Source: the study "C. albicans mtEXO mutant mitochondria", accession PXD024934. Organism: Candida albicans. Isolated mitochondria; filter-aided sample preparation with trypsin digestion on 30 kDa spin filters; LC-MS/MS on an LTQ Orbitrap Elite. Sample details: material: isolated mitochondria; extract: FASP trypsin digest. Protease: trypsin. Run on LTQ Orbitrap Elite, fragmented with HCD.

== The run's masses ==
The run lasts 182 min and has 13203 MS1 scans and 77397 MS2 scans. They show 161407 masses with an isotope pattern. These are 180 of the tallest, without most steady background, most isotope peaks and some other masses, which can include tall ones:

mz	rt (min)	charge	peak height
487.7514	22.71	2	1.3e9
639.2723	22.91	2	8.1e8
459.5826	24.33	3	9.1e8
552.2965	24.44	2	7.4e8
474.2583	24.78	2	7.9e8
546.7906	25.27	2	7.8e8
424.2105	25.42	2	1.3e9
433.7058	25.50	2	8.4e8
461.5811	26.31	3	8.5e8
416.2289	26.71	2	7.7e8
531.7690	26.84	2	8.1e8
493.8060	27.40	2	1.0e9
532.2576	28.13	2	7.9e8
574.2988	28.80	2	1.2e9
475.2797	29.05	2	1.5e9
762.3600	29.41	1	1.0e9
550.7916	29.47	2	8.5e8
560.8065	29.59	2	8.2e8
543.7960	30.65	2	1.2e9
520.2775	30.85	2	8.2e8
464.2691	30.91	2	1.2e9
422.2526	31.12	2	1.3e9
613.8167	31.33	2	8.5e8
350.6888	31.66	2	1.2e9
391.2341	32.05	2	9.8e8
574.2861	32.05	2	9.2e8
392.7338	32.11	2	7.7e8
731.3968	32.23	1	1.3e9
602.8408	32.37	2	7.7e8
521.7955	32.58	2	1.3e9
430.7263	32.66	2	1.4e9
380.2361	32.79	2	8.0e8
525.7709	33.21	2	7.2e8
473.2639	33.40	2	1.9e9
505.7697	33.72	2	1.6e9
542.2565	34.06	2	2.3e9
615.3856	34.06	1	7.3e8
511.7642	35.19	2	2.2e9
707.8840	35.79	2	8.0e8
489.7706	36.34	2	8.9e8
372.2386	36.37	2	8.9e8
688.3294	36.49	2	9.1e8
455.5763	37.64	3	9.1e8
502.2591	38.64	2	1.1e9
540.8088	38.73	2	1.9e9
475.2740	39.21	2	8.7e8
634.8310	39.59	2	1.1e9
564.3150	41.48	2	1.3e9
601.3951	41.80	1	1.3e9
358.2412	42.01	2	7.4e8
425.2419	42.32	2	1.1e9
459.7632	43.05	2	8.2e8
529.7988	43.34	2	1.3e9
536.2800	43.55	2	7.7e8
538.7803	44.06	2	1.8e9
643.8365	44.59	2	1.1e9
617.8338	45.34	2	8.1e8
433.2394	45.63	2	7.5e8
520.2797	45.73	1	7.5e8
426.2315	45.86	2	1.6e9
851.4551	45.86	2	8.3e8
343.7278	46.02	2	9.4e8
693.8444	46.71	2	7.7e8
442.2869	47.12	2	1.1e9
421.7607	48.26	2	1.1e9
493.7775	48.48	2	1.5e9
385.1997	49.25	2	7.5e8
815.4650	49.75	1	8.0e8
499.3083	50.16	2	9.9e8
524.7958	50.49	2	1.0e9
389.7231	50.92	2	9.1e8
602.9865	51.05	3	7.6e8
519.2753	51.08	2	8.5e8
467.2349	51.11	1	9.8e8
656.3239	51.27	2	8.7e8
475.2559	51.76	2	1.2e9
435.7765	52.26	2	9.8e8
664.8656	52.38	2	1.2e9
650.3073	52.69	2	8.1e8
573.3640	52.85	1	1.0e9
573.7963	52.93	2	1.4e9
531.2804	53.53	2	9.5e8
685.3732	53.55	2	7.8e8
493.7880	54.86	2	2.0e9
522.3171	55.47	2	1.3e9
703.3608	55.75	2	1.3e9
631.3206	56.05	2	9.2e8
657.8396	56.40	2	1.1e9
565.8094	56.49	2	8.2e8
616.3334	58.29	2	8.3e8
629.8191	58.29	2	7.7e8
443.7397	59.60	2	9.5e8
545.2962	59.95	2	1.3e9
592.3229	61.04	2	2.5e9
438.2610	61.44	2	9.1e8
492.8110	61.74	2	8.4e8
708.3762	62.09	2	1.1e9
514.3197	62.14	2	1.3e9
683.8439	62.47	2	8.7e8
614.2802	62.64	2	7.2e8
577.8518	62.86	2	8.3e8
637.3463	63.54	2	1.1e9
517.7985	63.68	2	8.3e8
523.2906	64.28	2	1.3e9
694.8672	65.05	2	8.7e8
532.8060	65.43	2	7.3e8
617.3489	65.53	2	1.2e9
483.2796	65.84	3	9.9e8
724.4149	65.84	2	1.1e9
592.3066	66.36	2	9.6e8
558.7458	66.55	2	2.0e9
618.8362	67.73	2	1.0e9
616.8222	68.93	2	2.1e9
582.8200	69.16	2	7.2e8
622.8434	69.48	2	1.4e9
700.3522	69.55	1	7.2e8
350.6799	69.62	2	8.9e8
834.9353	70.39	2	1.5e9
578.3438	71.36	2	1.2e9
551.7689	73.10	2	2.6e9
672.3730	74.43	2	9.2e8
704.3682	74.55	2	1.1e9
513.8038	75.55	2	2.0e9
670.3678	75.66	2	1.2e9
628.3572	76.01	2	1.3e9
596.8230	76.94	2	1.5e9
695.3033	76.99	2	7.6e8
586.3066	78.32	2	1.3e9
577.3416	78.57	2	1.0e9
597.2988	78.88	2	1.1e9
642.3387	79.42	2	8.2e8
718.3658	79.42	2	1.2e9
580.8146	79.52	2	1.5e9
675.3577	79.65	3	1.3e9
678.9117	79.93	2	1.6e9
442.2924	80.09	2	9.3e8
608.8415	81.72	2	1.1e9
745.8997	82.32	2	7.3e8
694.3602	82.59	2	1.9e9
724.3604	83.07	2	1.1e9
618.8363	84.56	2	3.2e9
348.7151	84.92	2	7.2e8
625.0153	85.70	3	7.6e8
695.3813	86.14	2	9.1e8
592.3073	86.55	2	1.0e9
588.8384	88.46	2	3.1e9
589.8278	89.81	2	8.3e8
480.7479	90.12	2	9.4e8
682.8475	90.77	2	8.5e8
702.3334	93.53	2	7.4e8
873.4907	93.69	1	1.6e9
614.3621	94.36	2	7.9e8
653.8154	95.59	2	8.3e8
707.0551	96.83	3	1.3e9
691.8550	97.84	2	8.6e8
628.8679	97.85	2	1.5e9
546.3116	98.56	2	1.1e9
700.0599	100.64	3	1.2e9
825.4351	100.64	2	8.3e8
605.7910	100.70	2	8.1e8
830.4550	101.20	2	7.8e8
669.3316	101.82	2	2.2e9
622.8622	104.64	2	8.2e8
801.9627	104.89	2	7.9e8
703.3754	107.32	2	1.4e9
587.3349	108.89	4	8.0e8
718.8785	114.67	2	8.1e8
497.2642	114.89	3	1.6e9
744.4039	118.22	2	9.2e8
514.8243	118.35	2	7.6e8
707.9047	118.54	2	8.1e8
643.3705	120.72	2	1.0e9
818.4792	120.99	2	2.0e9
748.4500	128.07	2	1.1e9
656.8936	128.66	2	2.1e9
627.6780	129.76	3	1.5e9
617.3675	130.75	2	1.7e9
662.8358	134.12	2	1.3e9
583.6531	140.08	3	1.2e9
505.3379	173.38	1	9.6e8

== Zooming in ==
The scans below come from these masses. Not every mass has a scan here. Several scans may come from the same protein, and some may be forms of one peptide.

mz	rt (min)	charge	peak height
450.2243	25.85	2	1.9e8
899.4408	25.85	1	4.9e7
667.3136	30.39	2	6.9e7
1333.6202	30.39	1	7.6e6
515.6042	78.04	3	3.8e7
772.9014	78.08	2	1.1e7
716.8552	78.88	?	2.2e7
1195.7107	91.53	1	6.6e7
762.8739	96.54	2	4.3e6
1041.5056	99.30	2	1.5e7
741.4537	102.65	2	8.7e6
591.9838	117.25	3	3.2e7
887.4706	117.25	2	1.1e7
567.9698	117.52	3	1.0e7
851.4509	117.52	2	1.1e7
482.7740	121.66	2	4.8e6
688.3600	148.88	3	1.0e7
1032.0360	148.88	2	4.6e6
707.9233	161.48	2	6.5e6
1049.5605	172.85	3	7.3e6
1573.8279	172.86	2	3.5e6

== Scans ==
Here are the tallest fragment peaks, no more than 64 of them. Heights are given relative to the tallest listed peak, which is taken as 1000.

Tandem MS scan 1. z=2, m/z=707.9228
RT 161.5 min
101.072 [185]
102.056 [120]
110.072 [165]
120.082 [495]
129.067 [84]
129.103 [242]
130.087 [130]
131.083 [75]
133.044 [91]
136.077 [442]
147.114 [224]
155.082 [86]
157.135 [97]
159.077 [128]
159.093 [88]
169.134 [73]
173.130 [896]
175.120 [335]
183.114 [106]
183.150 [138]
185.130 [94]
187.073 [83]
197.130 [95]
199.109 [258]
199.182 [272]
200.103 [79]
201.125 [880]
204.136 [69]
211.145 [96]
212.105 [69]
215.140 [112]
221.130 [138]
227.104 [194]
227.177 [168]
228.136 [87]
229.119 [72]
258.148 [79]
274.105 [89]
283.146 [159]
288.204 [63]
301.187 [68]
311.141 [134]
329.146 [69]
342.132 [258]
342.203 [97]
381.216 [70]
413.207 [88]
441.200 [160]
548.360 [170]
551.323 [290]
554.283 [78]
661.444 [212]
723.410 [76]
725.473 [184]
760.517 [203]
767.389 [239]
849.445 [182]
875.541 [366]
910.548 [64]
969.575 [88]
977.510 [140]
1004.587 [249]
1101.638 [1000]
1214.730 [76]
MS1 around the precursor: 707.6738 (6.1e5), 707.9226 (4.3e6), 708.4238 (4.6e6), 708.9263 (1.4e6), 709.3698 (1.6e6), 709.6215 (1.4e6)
Interpreted peaks: 175.12 [y(1)], 288.20 [y(2)], 548.36 [y(4)], 661.44 [y(5)], 760.52 [y(6)], 875.54 [y(7)], 1004.59 [y(8)], 1101.64 [y(9)], 551.32 [y(9) 2+], 1214.73 [y(10)], 201.13 [b(2)], 183.11 [b(2)-H2O], 173.13 [a(2)], 183.15 [int(IP-CO)], 199.11 [int(PE-CO)], 199.18 [int(II-CO)], 211.15 [int(IP)], 227.10 [int(PE)], 227.18 [int(II)], 342.13 [int(PED)], 441.20 [int(PEDV)], 554.28 [int(PEDVI)], 102.06 [imm E], 120.08 [imm F]
Candidates:
#1 SIIPEDVIFLIR | near certain

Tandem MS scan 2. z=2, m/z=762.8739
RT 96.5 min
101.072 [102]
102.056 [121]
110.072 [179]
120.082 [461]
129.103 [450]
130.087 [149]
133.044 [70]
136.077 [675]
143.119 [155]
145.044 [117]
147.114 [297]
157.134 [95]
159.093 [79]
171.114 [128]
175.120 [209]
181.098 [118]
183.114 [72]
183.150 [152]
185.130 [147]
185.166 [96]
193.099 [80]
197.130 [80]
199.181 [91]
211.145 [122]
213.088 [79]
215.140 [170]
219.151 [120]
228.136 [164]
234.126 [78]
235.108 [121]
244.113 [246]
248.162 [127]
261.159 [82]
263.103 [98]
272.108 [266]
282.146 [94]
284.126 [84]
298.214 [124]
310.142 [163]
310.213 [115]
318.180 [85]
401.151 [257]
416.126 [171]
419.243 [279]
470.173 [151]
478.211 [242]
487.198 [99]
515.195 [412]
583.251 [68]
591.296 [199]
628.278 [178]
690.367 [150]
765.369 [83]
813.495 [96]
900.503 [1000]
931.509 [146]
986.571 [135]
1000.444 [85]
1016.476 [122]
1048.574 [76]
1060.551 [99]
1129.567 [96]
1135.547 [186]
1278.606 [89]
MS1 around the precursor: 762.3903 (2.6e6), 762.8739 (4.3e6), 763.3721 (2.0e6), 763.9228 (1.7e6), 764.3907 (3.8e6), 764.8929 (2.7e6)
Interpreted peaks: 175.12 [y(1)], 419.24 [y(3)], 931.51 [y(8)], 1060.55 [y(9)], 213.09 [b(2)-H2O], 284.13 [b(3)-H2O], 102.06 [a(1)], 101.07 [imm Q], 120.08 [imm F], 136.08 [imm Y]
Candidates:
#1 ETAYEGQVIDPFR | very likely

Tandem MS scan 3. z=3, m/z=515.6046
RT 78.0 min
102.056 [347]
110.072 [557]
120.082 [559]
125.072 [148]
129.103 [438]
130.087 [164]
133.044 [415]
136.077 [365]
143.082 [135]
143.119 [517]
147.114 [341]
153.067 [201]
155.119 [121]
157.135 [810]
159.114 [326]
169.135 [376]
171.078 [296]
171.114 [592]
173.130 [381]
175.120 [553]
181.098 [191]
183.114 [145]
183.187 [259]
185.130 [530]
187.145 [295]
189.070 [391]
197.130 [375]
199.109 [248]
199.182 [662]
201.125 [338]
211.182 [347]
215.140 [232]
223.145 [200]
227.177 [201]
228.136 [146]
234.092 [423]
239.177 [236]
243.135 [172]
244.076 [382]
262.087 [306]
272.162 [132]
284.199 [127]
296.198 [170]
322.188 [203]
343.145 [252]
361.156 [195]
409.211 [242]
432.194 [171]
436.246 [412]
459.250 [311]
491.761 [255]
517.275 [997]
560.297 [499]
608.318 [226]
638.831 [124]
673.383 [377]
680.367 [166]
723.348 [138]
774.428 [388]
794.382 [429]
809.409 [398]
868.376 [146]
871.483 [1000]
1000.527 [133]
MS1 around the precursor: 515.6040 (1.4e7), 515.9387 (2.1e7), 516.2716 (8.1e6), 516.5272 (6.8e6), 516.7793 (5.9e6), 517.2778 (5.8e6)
Interpreted peaks: 175.12 [y(1)], 322.19 [y(2)], 459.25 [y(3)], 560.30 [y(4)], 673.38 [y(5)], 774.43 [y(6)], 871.48 [y(7)], 436.25 [y(7) 2+], 1000.53 [y(8)], 262.09 [b(2)], 361.16 [b(3)], 432.19 [b(4)], 491.76 [y(8)-H2O 2+], 244.08 [b(2)-H2O], 343.15 [b(3)-H2O], 133.04 [a(1)], 234.09 [a(2)], 272.16 [int(TVA)], 284.20 [int(VAL)], 102.06 [imm E], 110.07 [imm H], 120.08 [imm F]
Candidates:
#1 C[+57.0215]TVALEPTLTHFR | near certain

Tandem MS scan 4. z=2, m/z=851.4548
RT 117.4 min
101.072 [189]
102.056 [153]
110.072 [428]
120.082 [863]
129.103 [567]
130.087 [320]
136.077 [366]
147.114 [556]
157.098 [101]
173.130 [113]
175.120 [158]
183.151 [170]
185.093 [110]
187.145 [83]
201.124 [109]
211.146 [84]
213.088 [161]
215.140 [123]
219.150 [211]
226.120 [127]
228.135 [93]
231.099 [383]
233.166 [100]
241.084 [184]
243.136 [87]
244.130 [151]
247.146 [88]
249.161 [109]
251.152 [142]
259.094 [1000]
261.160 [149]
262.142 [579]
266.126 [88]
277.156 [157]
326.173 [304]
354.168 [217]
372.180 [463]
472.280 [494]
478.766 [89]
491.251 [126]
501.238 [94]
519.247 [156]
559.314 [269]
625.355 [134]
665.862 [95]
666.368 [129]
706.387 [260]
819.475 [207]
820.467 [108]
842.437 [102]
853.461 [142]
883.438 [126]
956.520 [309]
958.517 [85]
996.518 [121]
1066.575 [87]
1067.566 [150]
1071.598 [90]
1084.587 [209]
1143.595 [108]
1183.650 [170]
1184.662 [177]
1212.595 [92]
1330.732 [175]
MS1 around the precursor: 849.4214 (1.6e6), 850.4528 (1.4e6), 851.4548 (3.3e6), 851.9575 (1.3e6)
Interpreted peaks: 147.11 [y(1)], 262.14 [y(2)], 472.28 [y(4)], 559.31 [y(5)], 706.39 [y(6)], 819.48 [y(7)], 956.52 [y(8)], 478.77 [y(8) 2+], 1084.59 [y(9)], 1183.65 [y(10)], 1330.73 [y(11)], 665.86 [y(11) 2+], 259.09 [b(2)], 372.18 [b(3)], 519.25 [b(4)], 883.44 [b(7)], 996.52 [b(8)], 1143.60 [b(9)], 129.10 [y(1)-H2O], 130.09 [y(1)-NH3], 244.13 [y(2)-H2O], 1066.58 [y(9)-H2O], 1067.57 [y(9)-NH3], 241.08 [b(2)-H2O], 354.17 [b(3)-H2O], 501.24 [b(4)-H2O], 1212.60 [b(10)-H2O], 102.06 [a(1)], 231.10 [a(2)], 491.25 [a(4)], 842.44 [precursor-H2O 2+], 157.10 [int(SP-CO)], 183.15 [int(PI-CO)], 185.09 [int(SP)], 211.15 [int(PI)], 215.14 [int(EI-CO)], 219.15 [int(FV-CO)], 228.14 [int(VQ)], 233.17 [int(IF-CO)], 243.14 [int(EI)], 247.15 [int(FV)], 251.15 [int(HL)], 261.16 [int(IF)], 266.13 [int(QH)], 326.17 [int(PID)], 101.07 [imm Q], 110.07 [imm H], 120.08 [imm F], 666.37 [y(11) 2+ isotope], 1184.66 [y(10) isotope]
Candidates:
#1 EEIFVQHLFSPIDK | near certain

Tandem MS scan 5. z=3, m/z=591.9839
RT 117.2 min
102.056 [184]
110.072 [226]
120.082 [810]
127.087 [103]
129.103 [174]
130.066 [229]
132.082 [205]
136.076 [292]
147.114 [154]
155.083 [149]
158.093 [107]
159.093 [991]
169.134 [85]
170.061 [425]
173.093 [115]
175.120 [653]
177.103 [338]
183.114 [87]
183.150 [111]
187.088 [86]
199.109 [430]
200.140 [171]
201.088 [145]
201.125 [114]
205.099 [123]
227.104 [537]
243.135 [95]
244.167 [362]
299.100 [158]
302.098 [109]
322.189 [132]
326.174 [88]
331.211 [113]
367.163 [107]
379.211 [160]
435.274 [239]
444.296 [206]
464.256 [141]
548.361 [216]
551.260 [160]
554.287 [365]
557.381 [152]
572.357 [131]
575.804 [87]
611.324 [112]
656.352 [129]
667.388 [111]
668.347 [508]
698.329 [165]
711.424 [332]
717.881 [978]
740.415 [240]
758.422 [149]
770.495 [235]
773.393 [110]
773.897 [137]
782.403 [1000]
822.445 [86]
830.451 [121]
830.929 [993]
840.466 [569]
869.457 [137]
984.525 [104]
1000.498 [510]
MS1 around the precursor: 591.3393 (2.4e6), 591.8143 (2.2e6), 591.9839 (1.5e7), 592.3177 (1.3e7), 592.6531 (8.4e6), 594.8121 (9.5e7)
Interpreted peaks: 175.12 [y(1)], 379.21 [y(3)], 551.26 [y(5)], 698.33 [y(6)], 830.45 [y(15) 2+], 158.09 [y(1)-NH3], 758.42 [b(7)-NH3], 200.14 [a(2)], 110.07 [imm H], 120.08 [imm F]
Candidates:
#1 NLTLHPVTTVFGDFGR | very likely

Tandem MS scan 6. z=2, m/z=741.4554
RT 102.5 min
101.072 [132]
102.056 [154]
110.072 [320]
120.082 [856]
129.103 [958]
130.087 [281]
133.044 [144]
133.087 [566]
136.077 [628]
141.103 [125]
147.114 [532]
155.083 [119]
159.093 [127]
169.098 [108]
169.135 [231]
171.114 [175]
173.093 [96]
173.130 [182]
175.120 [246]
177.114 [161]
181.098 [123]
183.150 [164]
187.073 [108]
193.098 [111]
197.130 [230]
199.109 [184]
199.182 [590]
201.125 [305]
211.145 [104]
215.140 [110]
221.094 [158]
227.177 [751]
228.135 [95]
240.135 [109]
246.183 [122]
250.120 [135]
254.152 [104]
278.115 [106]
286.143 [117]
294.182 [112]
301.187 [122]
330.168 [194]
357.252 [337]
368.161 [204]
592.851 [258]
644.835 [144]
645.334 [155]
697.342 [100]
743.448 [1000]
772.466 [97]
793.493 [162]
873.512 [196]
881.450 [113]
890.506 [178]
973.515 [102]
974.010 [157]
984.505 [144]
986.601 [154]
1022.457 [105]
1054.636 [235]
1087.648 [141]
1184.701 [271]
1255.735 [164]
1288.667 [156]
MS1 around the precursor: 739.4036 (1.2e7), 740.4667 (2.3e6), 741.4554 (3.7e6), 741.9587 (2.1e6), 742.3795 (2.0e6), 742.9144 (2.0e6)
Interpreted peaks: 147.11 [y(1)], 357.25 [y(3)], 772.47 [y(7)], 873.51 [y(8)], 986.60 [y(9)], 1087.65 [y(10)], 1184.70 [y(11)], 592.85 [y(11) 2+], 1255.74 [y(12)], 227.18 [b(2)], 129.10 [y(1)-H2O], 130.09 [y(1)-NH3], 199.18 [a(2)]
Candidates:
#1 ILAPTLTNSLTPIK | near certain

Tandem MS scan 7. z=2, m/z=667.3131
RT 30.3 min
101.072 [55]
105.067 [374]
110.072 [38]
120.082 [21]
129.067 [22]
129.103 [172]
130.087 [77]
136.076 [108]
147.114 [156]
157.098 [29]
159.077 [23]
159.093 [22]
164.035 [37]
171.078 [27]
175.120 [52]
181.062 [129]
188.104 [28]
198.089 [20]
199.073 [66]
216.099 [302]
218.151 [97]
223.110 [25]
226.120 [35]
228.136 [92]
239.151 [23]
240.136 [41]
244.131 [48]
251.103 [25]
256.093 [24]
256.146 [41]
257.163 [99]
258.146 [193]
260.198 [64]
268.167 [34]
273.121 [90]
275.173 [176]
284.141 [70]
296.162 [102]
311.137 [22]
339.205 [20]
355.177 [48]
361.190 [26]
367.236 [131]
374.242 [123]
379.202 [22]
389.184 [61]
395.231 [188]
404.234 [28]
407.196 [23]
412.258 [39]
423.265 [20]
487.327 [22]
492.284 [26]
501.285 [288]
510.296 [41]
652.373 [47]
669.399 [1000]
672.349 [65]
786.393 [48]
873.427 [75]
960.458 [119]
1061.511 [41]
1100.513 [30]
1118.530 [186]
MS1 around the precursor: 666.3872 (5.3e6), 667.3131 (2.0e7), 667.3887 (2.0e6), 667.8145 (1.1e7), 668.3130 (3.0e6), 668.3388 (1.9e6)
Interpreted peaks: 147.11 [y(1)], 218.15 [y(2)], 404.23 [y(3)], 501.29 [y(4)], 672.35 [y(6)], 786.39 [y(7)], 873.43 [y(8)], 960.46 [y(9)], 1061.51 [y(10)], 1118.53 [y(11)], 216.10 [b(2)], 273.12 [b(3)], 129.10 [y(1)-H2O], 130.09 [y(1)-NH3], 1100.51 [y(11)-H2O], 198.09 [b(2)-H2O], 199.07 [b(2)-NH3], 256.09 [b(3)-NH3], 188.10 [a(2)], 355.18 [int(PWA)], 101.07 [imm Q], 159.09 [imm W]
Candidates:
#1 SQGTSSNGNPWAK | near certain

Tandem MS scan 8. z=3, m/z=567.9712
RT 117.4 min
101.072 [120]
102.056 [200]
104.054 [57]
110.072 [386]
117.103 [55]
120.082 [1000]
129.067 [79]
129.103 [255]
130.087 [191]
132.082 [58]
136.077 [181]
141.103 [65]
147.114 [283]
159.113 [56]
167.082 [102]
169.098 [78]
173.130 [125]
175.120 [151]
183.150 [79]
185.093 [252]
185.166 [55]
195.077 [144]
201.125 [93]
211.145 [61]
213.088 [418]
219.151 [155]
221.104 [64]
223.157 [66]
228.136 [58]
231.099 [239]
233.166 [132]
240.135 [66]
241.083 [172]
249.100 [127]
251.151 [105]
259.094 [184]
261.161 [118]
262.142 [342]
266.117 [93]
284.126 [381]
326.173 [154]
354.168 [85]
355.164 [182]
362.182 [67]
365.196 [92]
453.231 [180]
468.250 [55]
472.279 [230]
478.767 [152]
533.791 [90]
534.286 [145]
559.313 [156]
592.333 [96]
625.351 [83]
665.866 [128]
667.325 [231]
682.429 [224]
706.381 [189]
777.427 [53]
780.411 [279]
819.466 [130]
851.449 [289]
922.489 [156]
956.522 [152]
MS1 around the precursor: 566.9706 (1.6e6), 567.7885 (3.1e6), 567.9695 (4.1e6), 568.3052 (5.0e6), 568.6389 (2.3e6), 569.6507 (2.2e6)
The same neutral mass as scan 4, in a different charge state and at about the same time. The peaks in common include scan 4's y(2), y(4), y(5), y(6), y(7), y(8), y(8) 2+ and y(11) 2+.
Interpreted peaks: 147.11 [y(1)], 262.14 [y(2)], 472.28 [y(4)], 559.31 [y(5)], 706.38 [y(6)], 819.47 [y(7)], 956.52 [y(8)], 478.77 [y(8) 2+], 592.33 [y(10) 2+], 665.87 [y(11) 2+], 259.09 [b(2)], 129.10 [y(1)-H2O], 130.09 [y(1)-NH3], 533.79 [y(9)-H2O 2+], 534.29 [y(9)-NH3 2+], 241.08 [b(2)-H2O], 354.17 [b(3)-H2O], 102.06 [a(1)], 231.10 [a(2)], 851.45 [precursor 2+], 167.08 [int(SP-H2O)], 183.15 [int(PI-CO)], 185.09 [int(SP)], 211.15 [int(PI)], 223.16 [int(HL-CO)], 228.14 [int(VQ)], 233.17 [int(IF-CO)], 251.15 [int(HL)], 261.16 [int(IF)], 326.17 [int(PID)], 365.20 [int(VQH)], 101.07 [imm Q], 110.07 [imm H], 120.08 [imm F]
Candidates:
#1 EEIFVQHLFSPIDK | near certain

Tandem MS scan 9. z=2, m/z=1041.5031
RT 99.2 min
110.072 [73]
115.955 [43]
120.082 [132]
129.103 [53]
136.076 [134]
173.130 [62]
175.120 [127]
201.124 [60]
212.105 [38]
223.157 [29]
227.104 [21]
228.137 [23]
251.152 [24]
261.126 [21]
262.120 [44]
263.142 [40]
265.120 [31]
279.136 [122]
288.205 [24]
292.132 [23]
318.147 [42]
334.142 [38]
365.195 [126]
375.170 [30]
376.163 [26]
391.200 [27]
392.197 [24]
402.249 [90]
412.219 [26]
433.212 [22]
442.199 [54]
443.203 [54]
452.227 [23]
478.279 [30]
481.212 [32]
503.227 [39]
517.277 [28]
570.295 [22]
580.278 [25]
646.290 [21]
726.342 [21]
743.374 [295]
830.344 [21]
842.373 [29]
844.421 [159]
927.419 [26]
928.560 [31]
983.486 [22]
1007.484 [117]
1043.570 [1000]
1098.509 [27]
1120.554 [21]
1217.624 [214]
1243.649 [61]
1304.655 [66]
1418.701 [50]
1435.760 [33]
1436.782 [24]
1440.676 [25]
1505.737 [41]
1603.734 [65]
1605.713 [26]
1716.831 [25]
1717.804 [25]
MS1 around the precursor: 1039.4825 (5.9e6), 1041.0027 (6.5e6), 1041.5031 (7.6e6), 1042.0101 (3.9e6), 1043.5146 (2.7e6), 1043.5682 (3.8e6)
Interpreted peaks: 175.12 [y(1)], 288.21 [y(2)], 402.25 [y(3)], 517.28 [y(4)], 743.37 [y(6)], 844.42 [y(7)], 1007.48 [y(8)], 1217.62 [y(10)], 1304.66 [y(11)], 1418.70 [y(12)], 1505.74 [y(13)], 201.12 [b(2)], 726.34 [y(6)-NH3], 1603.73 [y(14)-NH3], 646.29 [b(6)-H2O], 173.13 [a(2)], 412.22 [int(NSPI)], 120.08 [imm F], 136.08 [imm Y]
Candidates:
#1 SIFNN[+0.9840]SNSPIYTPEDNIR | toss-up
#2 SIFNNSNSPIYTPEDNIR selected as M+1 | long shot
#3 SIFN[+0.9840]NSNSPIYTPEDNIR | long shot

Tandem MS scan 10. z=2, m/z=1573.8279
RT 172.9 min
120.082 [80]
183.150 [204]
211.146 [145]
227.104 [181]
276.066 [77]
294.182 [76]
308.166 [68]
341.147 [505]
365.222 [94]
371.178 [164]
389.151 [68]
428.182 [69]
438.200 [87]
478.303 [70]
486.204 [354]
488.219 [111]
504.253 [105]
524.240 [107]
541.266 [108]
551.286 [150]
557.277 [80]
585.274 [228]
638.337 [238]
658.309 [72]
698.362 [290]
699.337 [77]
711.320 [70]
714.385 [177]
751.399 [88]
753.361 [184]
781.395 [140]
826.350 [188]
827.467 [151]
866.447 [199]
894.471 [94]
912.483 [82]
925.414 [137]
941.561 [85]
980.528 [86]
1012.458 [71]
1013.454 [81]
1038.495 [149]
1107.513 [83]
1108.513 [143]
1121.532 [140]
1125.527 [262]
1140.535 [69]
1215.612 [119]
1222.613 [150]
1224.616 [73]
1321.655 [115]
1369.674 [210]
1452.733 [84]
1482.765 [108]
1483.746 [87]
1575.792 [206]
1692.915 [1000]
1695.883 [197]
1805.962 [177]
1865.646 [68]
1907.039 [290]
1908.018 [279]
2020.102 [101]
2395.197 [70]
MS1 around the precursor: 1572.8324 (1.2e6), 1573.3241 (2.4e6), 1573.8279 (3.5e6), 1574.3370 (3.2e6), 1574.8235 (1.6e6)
Interpreted peaks: 294.18 [y(2)], 365.22 [y(3)], 478.30 [y(4)], 638.34 [y(5)], 753.36 [y(6)], 866.45 [y(7)], 1222.61 [y(10)], 1369.67 [y(11)], 1482.77 [y(12)], 1692.92 [y(14)], 1907.04 [y(16)], 2020.10 [y(17)], 541.27 [b(5)], 751.40 [b(7)], 1125.53 [b(10)], 1452.73 [b(13)], 524.24 [b(5)-NH3], 1107.51 [b(10)-H2O], 1108.51 [b(10)-NH3], 1321.66 [b(12)-H2O], 183.15 [int(PI-CO)], 211.15 [int(PI)], 227.10 [int(PE)], 276.07 [int(C[+57.0215]D)], 341.15 [int(PEN)], 371.18 [int(PIC[+57.0215])], 389.15 [int(IC[+57.0215]D)], 438.20 [int(PENP)], 486.20 [int(PIC[+57.0215]D)], 488.22 [int(IC[+57.0215]DV)], 551.29 [int(PENPI)], 585.27 [int(PIC[+57.0215]DV)], 714.39 [int(PIIFNE)], 120.08 [imm F]
Candidates:
#1 LSPENPIC[+57.0215]DVITLPIIFNEIIDC[+57.0215]LAFK selected as M+2 | near certain

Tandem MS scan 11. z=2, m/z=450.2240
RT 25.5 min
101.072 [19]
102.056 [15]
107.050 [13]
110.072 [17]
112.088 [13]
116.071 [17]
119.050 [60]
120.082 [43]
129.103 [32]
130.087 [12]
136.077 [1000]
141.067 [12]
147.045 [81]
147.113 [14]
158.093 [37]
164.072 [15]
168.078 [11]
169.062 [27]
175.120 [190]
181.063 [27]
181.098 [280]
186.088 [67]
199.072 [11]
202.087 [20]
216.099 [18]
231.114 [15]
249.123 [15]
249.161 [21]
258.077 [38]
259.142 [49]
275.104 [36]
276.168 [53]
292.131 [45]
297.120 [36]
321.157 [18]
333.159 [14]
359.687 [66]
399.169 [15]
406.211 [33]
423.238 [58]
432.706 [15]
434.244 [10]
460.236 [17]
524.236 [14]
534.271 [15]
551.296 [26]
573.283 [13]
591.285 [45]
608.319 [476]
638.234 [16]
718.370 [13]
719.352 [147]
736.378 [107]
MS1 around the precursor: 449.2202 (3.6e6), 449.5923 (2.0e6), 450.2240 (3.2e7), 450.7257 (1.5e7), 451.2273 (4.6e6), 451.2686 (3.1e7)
Interpreted peaks: 175.12 [y(1)], 276.17 [y(2)], 423.24 [y(3)], 551.30 [y(4)], 608.32 [y(5)], 736.38 [y(6)], 292.13 [b(2)], 158.09 [y(1)-NH3], 259.14 [y(2)-NH3], 406.21 [y(3)-NH3], 534.27 [y(4)-NH3], 718.37 [y(6)-H2O], 719.35 [y(6)-NH3], 359.69 [y(6)-H2O 2+], 275.10 [b(2)-NH3], 321.16 [a(3)], 186.09 [int(QG)], 231.11 [int(FT-H2O)], 249.12 [int(FT)], 333.16 [int(GQF)], 101.07 [imm Q], 112.09 [imm R-NH3], 120.08 [imm F], 136.08 [imm Y]
Candidates:
#1 YQGQFTR | near certain

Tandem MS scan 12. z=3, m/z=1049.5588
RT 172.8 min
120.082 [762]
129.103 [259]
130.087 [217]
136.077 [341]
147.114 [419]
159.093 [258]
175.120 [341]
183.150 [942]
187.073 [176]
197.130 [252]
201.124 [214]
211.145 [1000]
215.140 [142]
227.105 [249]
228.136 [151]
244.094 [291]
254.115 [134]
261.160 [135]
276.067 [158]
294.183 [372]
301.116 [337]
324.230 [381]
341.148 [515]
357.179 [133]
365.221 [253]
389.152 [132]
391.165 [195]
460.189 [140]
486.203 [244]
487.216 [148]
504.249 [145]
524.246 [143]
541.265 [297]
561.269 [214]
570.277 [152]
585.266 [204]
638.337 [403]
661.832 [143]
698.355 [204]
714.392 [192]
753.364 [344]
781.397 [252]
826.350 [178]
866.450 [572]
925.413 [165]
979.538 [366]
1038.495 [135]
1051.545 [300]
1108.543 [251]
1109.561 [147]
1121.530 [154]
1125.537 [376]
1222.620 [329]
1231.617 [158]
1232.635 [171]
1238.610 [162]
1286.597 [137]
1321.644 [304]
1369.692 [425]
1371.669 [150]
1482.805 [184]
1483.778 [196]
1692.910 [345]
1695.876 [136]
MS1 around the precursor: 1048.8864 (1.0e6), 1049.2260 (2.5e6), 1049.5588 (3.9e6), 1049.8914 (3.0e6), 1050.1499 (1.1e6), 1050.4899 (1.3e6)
Interpreted peaks: 147.11 [y(1)], 294.18 [y(2)], 365.22 [y(3)], 638.34 [y(5)], 753.36 [y(6)], 866.45 [y(7)], 979.54 [y(8)], 1222.62 [y(10)], 1369.69 [y(11)], 1692.91 [y(14)], 201.12 [b(2)], 541.27 [b(5)], 1125.54 [b(10)], 1238.61 [b(11)], 129.10 [y(1)-H2O], 130.09 [y(1)-NH3], 1321.64 [b(12)-H2O], 324.23 [int(LPI)], 341.15 [int(PEN)], 357.18 [int(NEI)], 389.15 [int(IC[+57.0215]D)], 391.17 [int(FNE)], 460.19 [int(DC[+57.0215]LA)], 486.20 [int(PIC[+57.0215]D)], 504.25 [int(IFNE)], 698.36 [int(PIC[+57.0215]DVI)], 120.08 [imm F]
Candidates:
#1 LSPENPIC[+57.0215]DVITLPIIFNEIIDC[+57.0215]LAFK selected as M+2 | near certain

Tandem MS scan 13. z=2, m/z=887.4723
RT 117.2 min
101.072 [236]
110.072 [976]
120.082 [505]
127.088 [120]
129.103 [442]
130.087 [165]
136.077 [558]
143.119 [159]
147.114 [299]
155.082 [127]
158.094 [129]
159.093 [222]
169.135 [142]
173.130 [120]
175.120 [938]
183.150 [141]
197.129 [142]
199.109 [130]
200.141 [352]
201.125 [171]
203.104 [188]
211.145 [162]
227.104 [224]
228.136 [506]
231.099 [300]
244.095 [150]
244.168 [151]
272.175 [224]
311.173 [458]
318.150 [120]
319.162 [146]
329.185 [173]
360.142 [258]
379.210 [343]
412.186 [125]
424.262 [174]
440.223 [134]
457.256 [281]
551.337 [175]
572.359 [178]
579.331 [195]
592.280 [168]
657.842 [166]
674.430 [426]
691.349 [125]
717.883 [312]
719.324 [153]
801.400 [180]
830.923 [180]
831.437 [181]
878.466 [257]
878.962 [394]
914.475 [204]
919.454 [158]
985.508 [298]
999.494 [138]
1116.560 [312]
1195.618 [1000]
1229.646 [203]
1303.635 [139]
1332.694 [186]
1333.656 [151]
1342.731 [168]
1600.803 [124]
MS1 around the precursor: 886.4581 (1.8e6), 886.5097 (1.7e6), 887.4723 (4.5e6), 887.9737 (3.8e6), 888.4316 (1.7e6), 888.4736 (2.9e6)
Interpreted peaks: 175.12 [y(1)], 379.21 [y(3)], 999.49 [y(9)], 1195.62 [y(11)], 1332.69 [y(12)], 228.14 [b(2)], 329.19 [b(3)], 579.33 [b(5)], 158.09 [y(1)-NH3], 657.84 [y(12)-H2O 2+], 311.17 [b(3)-H2O], 424.26 [b(4)-H2O], 200.14 [a(2)], 551.34 [a(5)], 878.47 [precursor-H2O 2+], 878.96 [precursor-NH3 2+], 169.14 [int(PV-CO)], 173.13 [int(VT-CO)], 197.13 [int(PV)], 201.13 [int(VT)], 203.10 [int(TT)], 110.07 [imm H], 120.08 [imm F]
Candidates:
#1 NLTLHPVTTVFGDFGR | very likely

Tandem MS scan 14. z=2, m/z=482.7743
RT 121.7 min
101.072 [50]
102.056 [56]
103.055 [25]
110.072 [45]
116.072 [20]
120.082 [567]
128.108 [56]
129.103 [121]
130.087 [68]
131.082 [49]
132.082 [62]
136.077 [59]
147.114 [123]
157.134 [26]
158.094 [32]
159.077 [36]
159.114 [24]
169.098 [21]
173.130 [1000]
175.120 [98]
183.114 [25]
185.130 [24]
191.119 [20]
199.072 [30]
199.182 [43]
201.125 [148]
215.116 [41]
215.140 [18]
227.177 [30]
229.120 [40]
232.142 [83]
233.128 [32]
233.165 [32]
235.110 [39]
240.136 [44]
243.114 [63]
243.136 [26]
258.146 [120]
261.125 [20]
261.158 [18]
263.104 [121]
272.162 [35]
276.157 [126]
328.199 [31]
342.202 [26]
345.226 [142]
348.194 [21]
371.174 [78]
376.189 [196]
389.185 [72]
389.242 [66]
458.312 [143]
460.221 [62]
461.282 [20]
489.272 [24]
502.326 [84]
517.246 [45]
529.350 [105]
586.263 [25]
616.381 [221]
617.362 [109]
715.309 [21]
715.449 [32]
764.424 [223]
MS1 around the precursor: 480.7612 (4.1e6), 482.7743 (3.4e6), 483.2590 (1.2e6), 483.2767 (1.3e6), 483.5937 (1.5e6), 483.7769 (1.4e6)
Interpreted peaks: 147.11 [y(1)], 276.16 [y(2)], 389.24 [y(3)], 502.33 [y(4)], 764.42 [y(6)], 201.13 [b(2)], 348.19 [b(3)], 129.10 [y(1)-H2O], 130.09 [y(1)-NH3], 258.15 [y(2)-H2O], 183.11 [b(2)-H2O], 173.13 [a(2)], 199.18 [int(LI-CO)], 215.14 [int(IE-CO)], 227.18 [int(LI)], 229.12 [int(DL)], 235.11 [int(FD-CO)], 243.14 [int(IE)], 263.10 [int(FD)], 342.20 [int(DLI)], 376.19 [int(LFD)], 489.27 [int(LFDL)], 102.06 [imm E], 120.08 [imm F]
Candidates:
#1 SLFDLIEK | near certain

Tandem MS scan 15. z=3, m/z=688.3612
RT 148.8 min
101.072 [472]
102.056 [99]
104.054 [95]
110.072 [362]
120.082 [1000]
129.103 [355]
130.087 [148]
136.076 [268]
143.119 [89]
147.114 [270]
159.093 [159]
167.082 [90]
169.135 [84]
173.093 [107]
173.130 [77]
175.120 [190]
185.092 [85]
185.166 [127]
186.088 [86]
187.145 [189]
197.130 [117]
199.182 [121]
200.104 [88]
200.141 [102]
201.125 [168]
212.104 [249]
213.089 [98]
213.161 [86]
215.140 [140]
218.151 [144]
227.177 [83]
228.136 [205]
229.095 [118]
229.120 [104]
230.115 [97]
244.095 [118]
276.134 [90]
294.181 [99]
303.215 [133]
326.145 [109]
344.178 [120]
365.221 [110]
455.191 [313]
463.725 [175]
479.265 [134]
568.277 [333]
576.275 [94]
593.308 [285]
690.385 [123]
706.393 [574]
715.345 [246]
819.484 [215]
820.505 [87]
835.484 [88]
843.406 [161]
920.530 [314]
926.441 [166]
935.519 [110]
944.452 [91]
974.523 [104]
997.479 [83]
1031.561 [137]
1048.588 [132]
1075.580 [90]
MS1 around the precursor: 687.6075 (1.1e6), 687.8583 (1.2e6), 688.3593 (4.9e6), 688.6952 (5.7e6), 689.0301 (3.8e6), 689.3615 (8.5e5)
Interpreted peaks: 147.11 [y(1)], 218.15 [y(2)], 365.22 [y(3)], 479.27 [y(4)], 593.31 [y(5)], 706.39 [y(6)], 819.48 [y(7)], 920.53 [y(8)], 1048.59 [y(9)], 326.15 [b(3)], 455.19 [b(4)], 568.28 [b(5)], 715.35 [b(6)], 843.41 [b(7)], 944.45 [b(8)], 129.10 [y(1)-H2O], 130.09 [y(1)-NH3], 200.14 [y(2)-H2O], 201.13 [y(2)-NH3], 1031.56 [y(9)-NH3], 926.44 [b(8)-H2O], 463.73 [b(8)-H2O 2+], 997.48 [b(9)-H2O], 173.09 [int(TA)], 187.15 [int(TI-CO)], 197.13 [int(TI-H2O)], 199.18 [int(IL-CO)], 200.10 [int(AQ)], 212.10 [int(QT-H2O)], 215.14 [int(TI)], 227.18 [int(IL)], 228.14 [int(LN)], 229.10 [int(NN)], 230.12 [int(QT)], 276.13 [int(FQ)], 101.07 [imm Q], 102.06 [imm E], 110.07 [imm H], 120.08 [imm F]
Candidates:
#1 TSHELFQTAQTILNNFAK | near certain

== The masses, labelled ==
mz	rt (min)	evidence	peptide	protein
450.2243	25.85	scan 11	YQGQFTR	NADH-ubiquinone oxidoreductase B12 subunit (A0A1D8PEJ9)
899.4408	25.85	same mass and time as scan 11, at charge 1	YQGQFTR	NADH-ubiquinone oxidoreductase B12 subunit (A0A1D8PEJ9)
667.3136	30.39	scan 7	SQGTSSNGNPWAK	NADH-ubiquinone oxidoreductase B12 subunit (A0A1D8PEJ9)
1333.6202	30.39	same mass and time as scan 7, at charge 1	SQGTSSNGNPWAK	NADH-ubiquinone oxidoreductase B12 subunit (A0A1D8PEJ9)
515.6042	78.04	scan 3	C[+57.0215]TVALEPTLTHFR	Mtf2-like C-terminal domain-containing protein (A0A1D8PEF5)
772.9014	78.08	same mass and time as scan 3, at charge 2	C[+57.0215]TVALEPTLTHFR	Mtf2-like C-terminal domain-containing protein (A0A1D8PEF5)
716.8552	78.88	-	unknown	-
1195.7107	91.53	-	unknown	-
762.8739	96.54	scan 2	ETAYEGQVIDPFR	Long-chain-alcohol oxidase (A0A1D8PTG0)
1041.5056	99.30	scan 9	SIFNN[+0.9840]SNSPIYTPEDNIR (uncertain)	Mtf2-like C-terminal domain-containing protein (A0A1D8PEF5)
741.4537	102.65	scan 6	ILAPTLTNSLTPIK	Long-chain-alcohol oxidase (A0A1D8PTG0)
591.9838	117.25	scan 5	NLTLHPVTTVFGDFGR	Long-chain-alcohol oxidase (A0A1D8PTG0)
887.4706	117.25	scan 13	NLTLHPVTTVFGDFGR	Long-chain-alcohol oxidase (A0A1D8PTG0)
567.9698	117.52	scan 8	EEIFVQHLFSPIDK	Mtf2-like C-terminal domain-containing protein (A0A1D8PEF5)
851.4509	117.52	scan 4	EEIFVQHLFSPIDK	Mtf2-like C-terminal domain-containing protein (A0A1D8PEF5)
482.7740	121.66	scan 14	SLFDLIEK	Mtf2-like C-terminal domain-containing protein (A0A1D8PEF5)
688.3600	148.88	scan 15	TSHELFQTAQTILNNFAK	Mtf2-like C-terminal domain-containing protein (A0A1D8PEF5)
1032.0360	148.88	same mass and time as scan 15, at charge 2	TSHELFQTAQTILNNFAK	Mtf2-like C-terminal domain-containing protein (A0A1D8PEF5)
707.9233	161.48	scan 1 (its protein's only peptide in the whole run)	SIIPEDVIFLIR	SPT3 (rests on one peptide)
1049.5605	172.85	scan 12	LSPENPIC[+57.0215]DVITLPIIFNEIIDC[+57.0215]LAFK selected as M+2	Mtf2-like C-terminal domain-containing protein (A0A1D8PEF5)
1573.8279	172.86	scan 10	LSPENPIC[+57.0215]DVITLPIIFNEIIDC[+57.0215]LAFK selected as M+2	Mtf2-like C-terminal domain-containing protein (A0A1D8PEF5)

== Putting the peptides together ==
- Scans 2, 5, 6 and 13: 3 peptides of Long-chain-alcohol oxidase (CAALFM_CR07250CA, A0A1D8PTG0). These scans cover residues 92-105, 163-175 and 449-464 of its 704 residues.
- Scans 3, 4, 8, 9, 10, 12, 14 and 15: 6 peptides of Mtf2-like C-terminal domain-containing protein (CAALFM_C108630WA, A0A1D8PEF5). These scans cover residues 194-206, 210-227, 254-267, 287-313, 322-329 and 399-416 of its 445 residues.
- Scans 7 and 11: 2 peptides of NADH-ubiquinone oxidoreductase B12 subunit (CAALFM_C108930CA, A0A1D8PEJ9). These scans cover residues 9-21 and 27-33 of its 74 residues.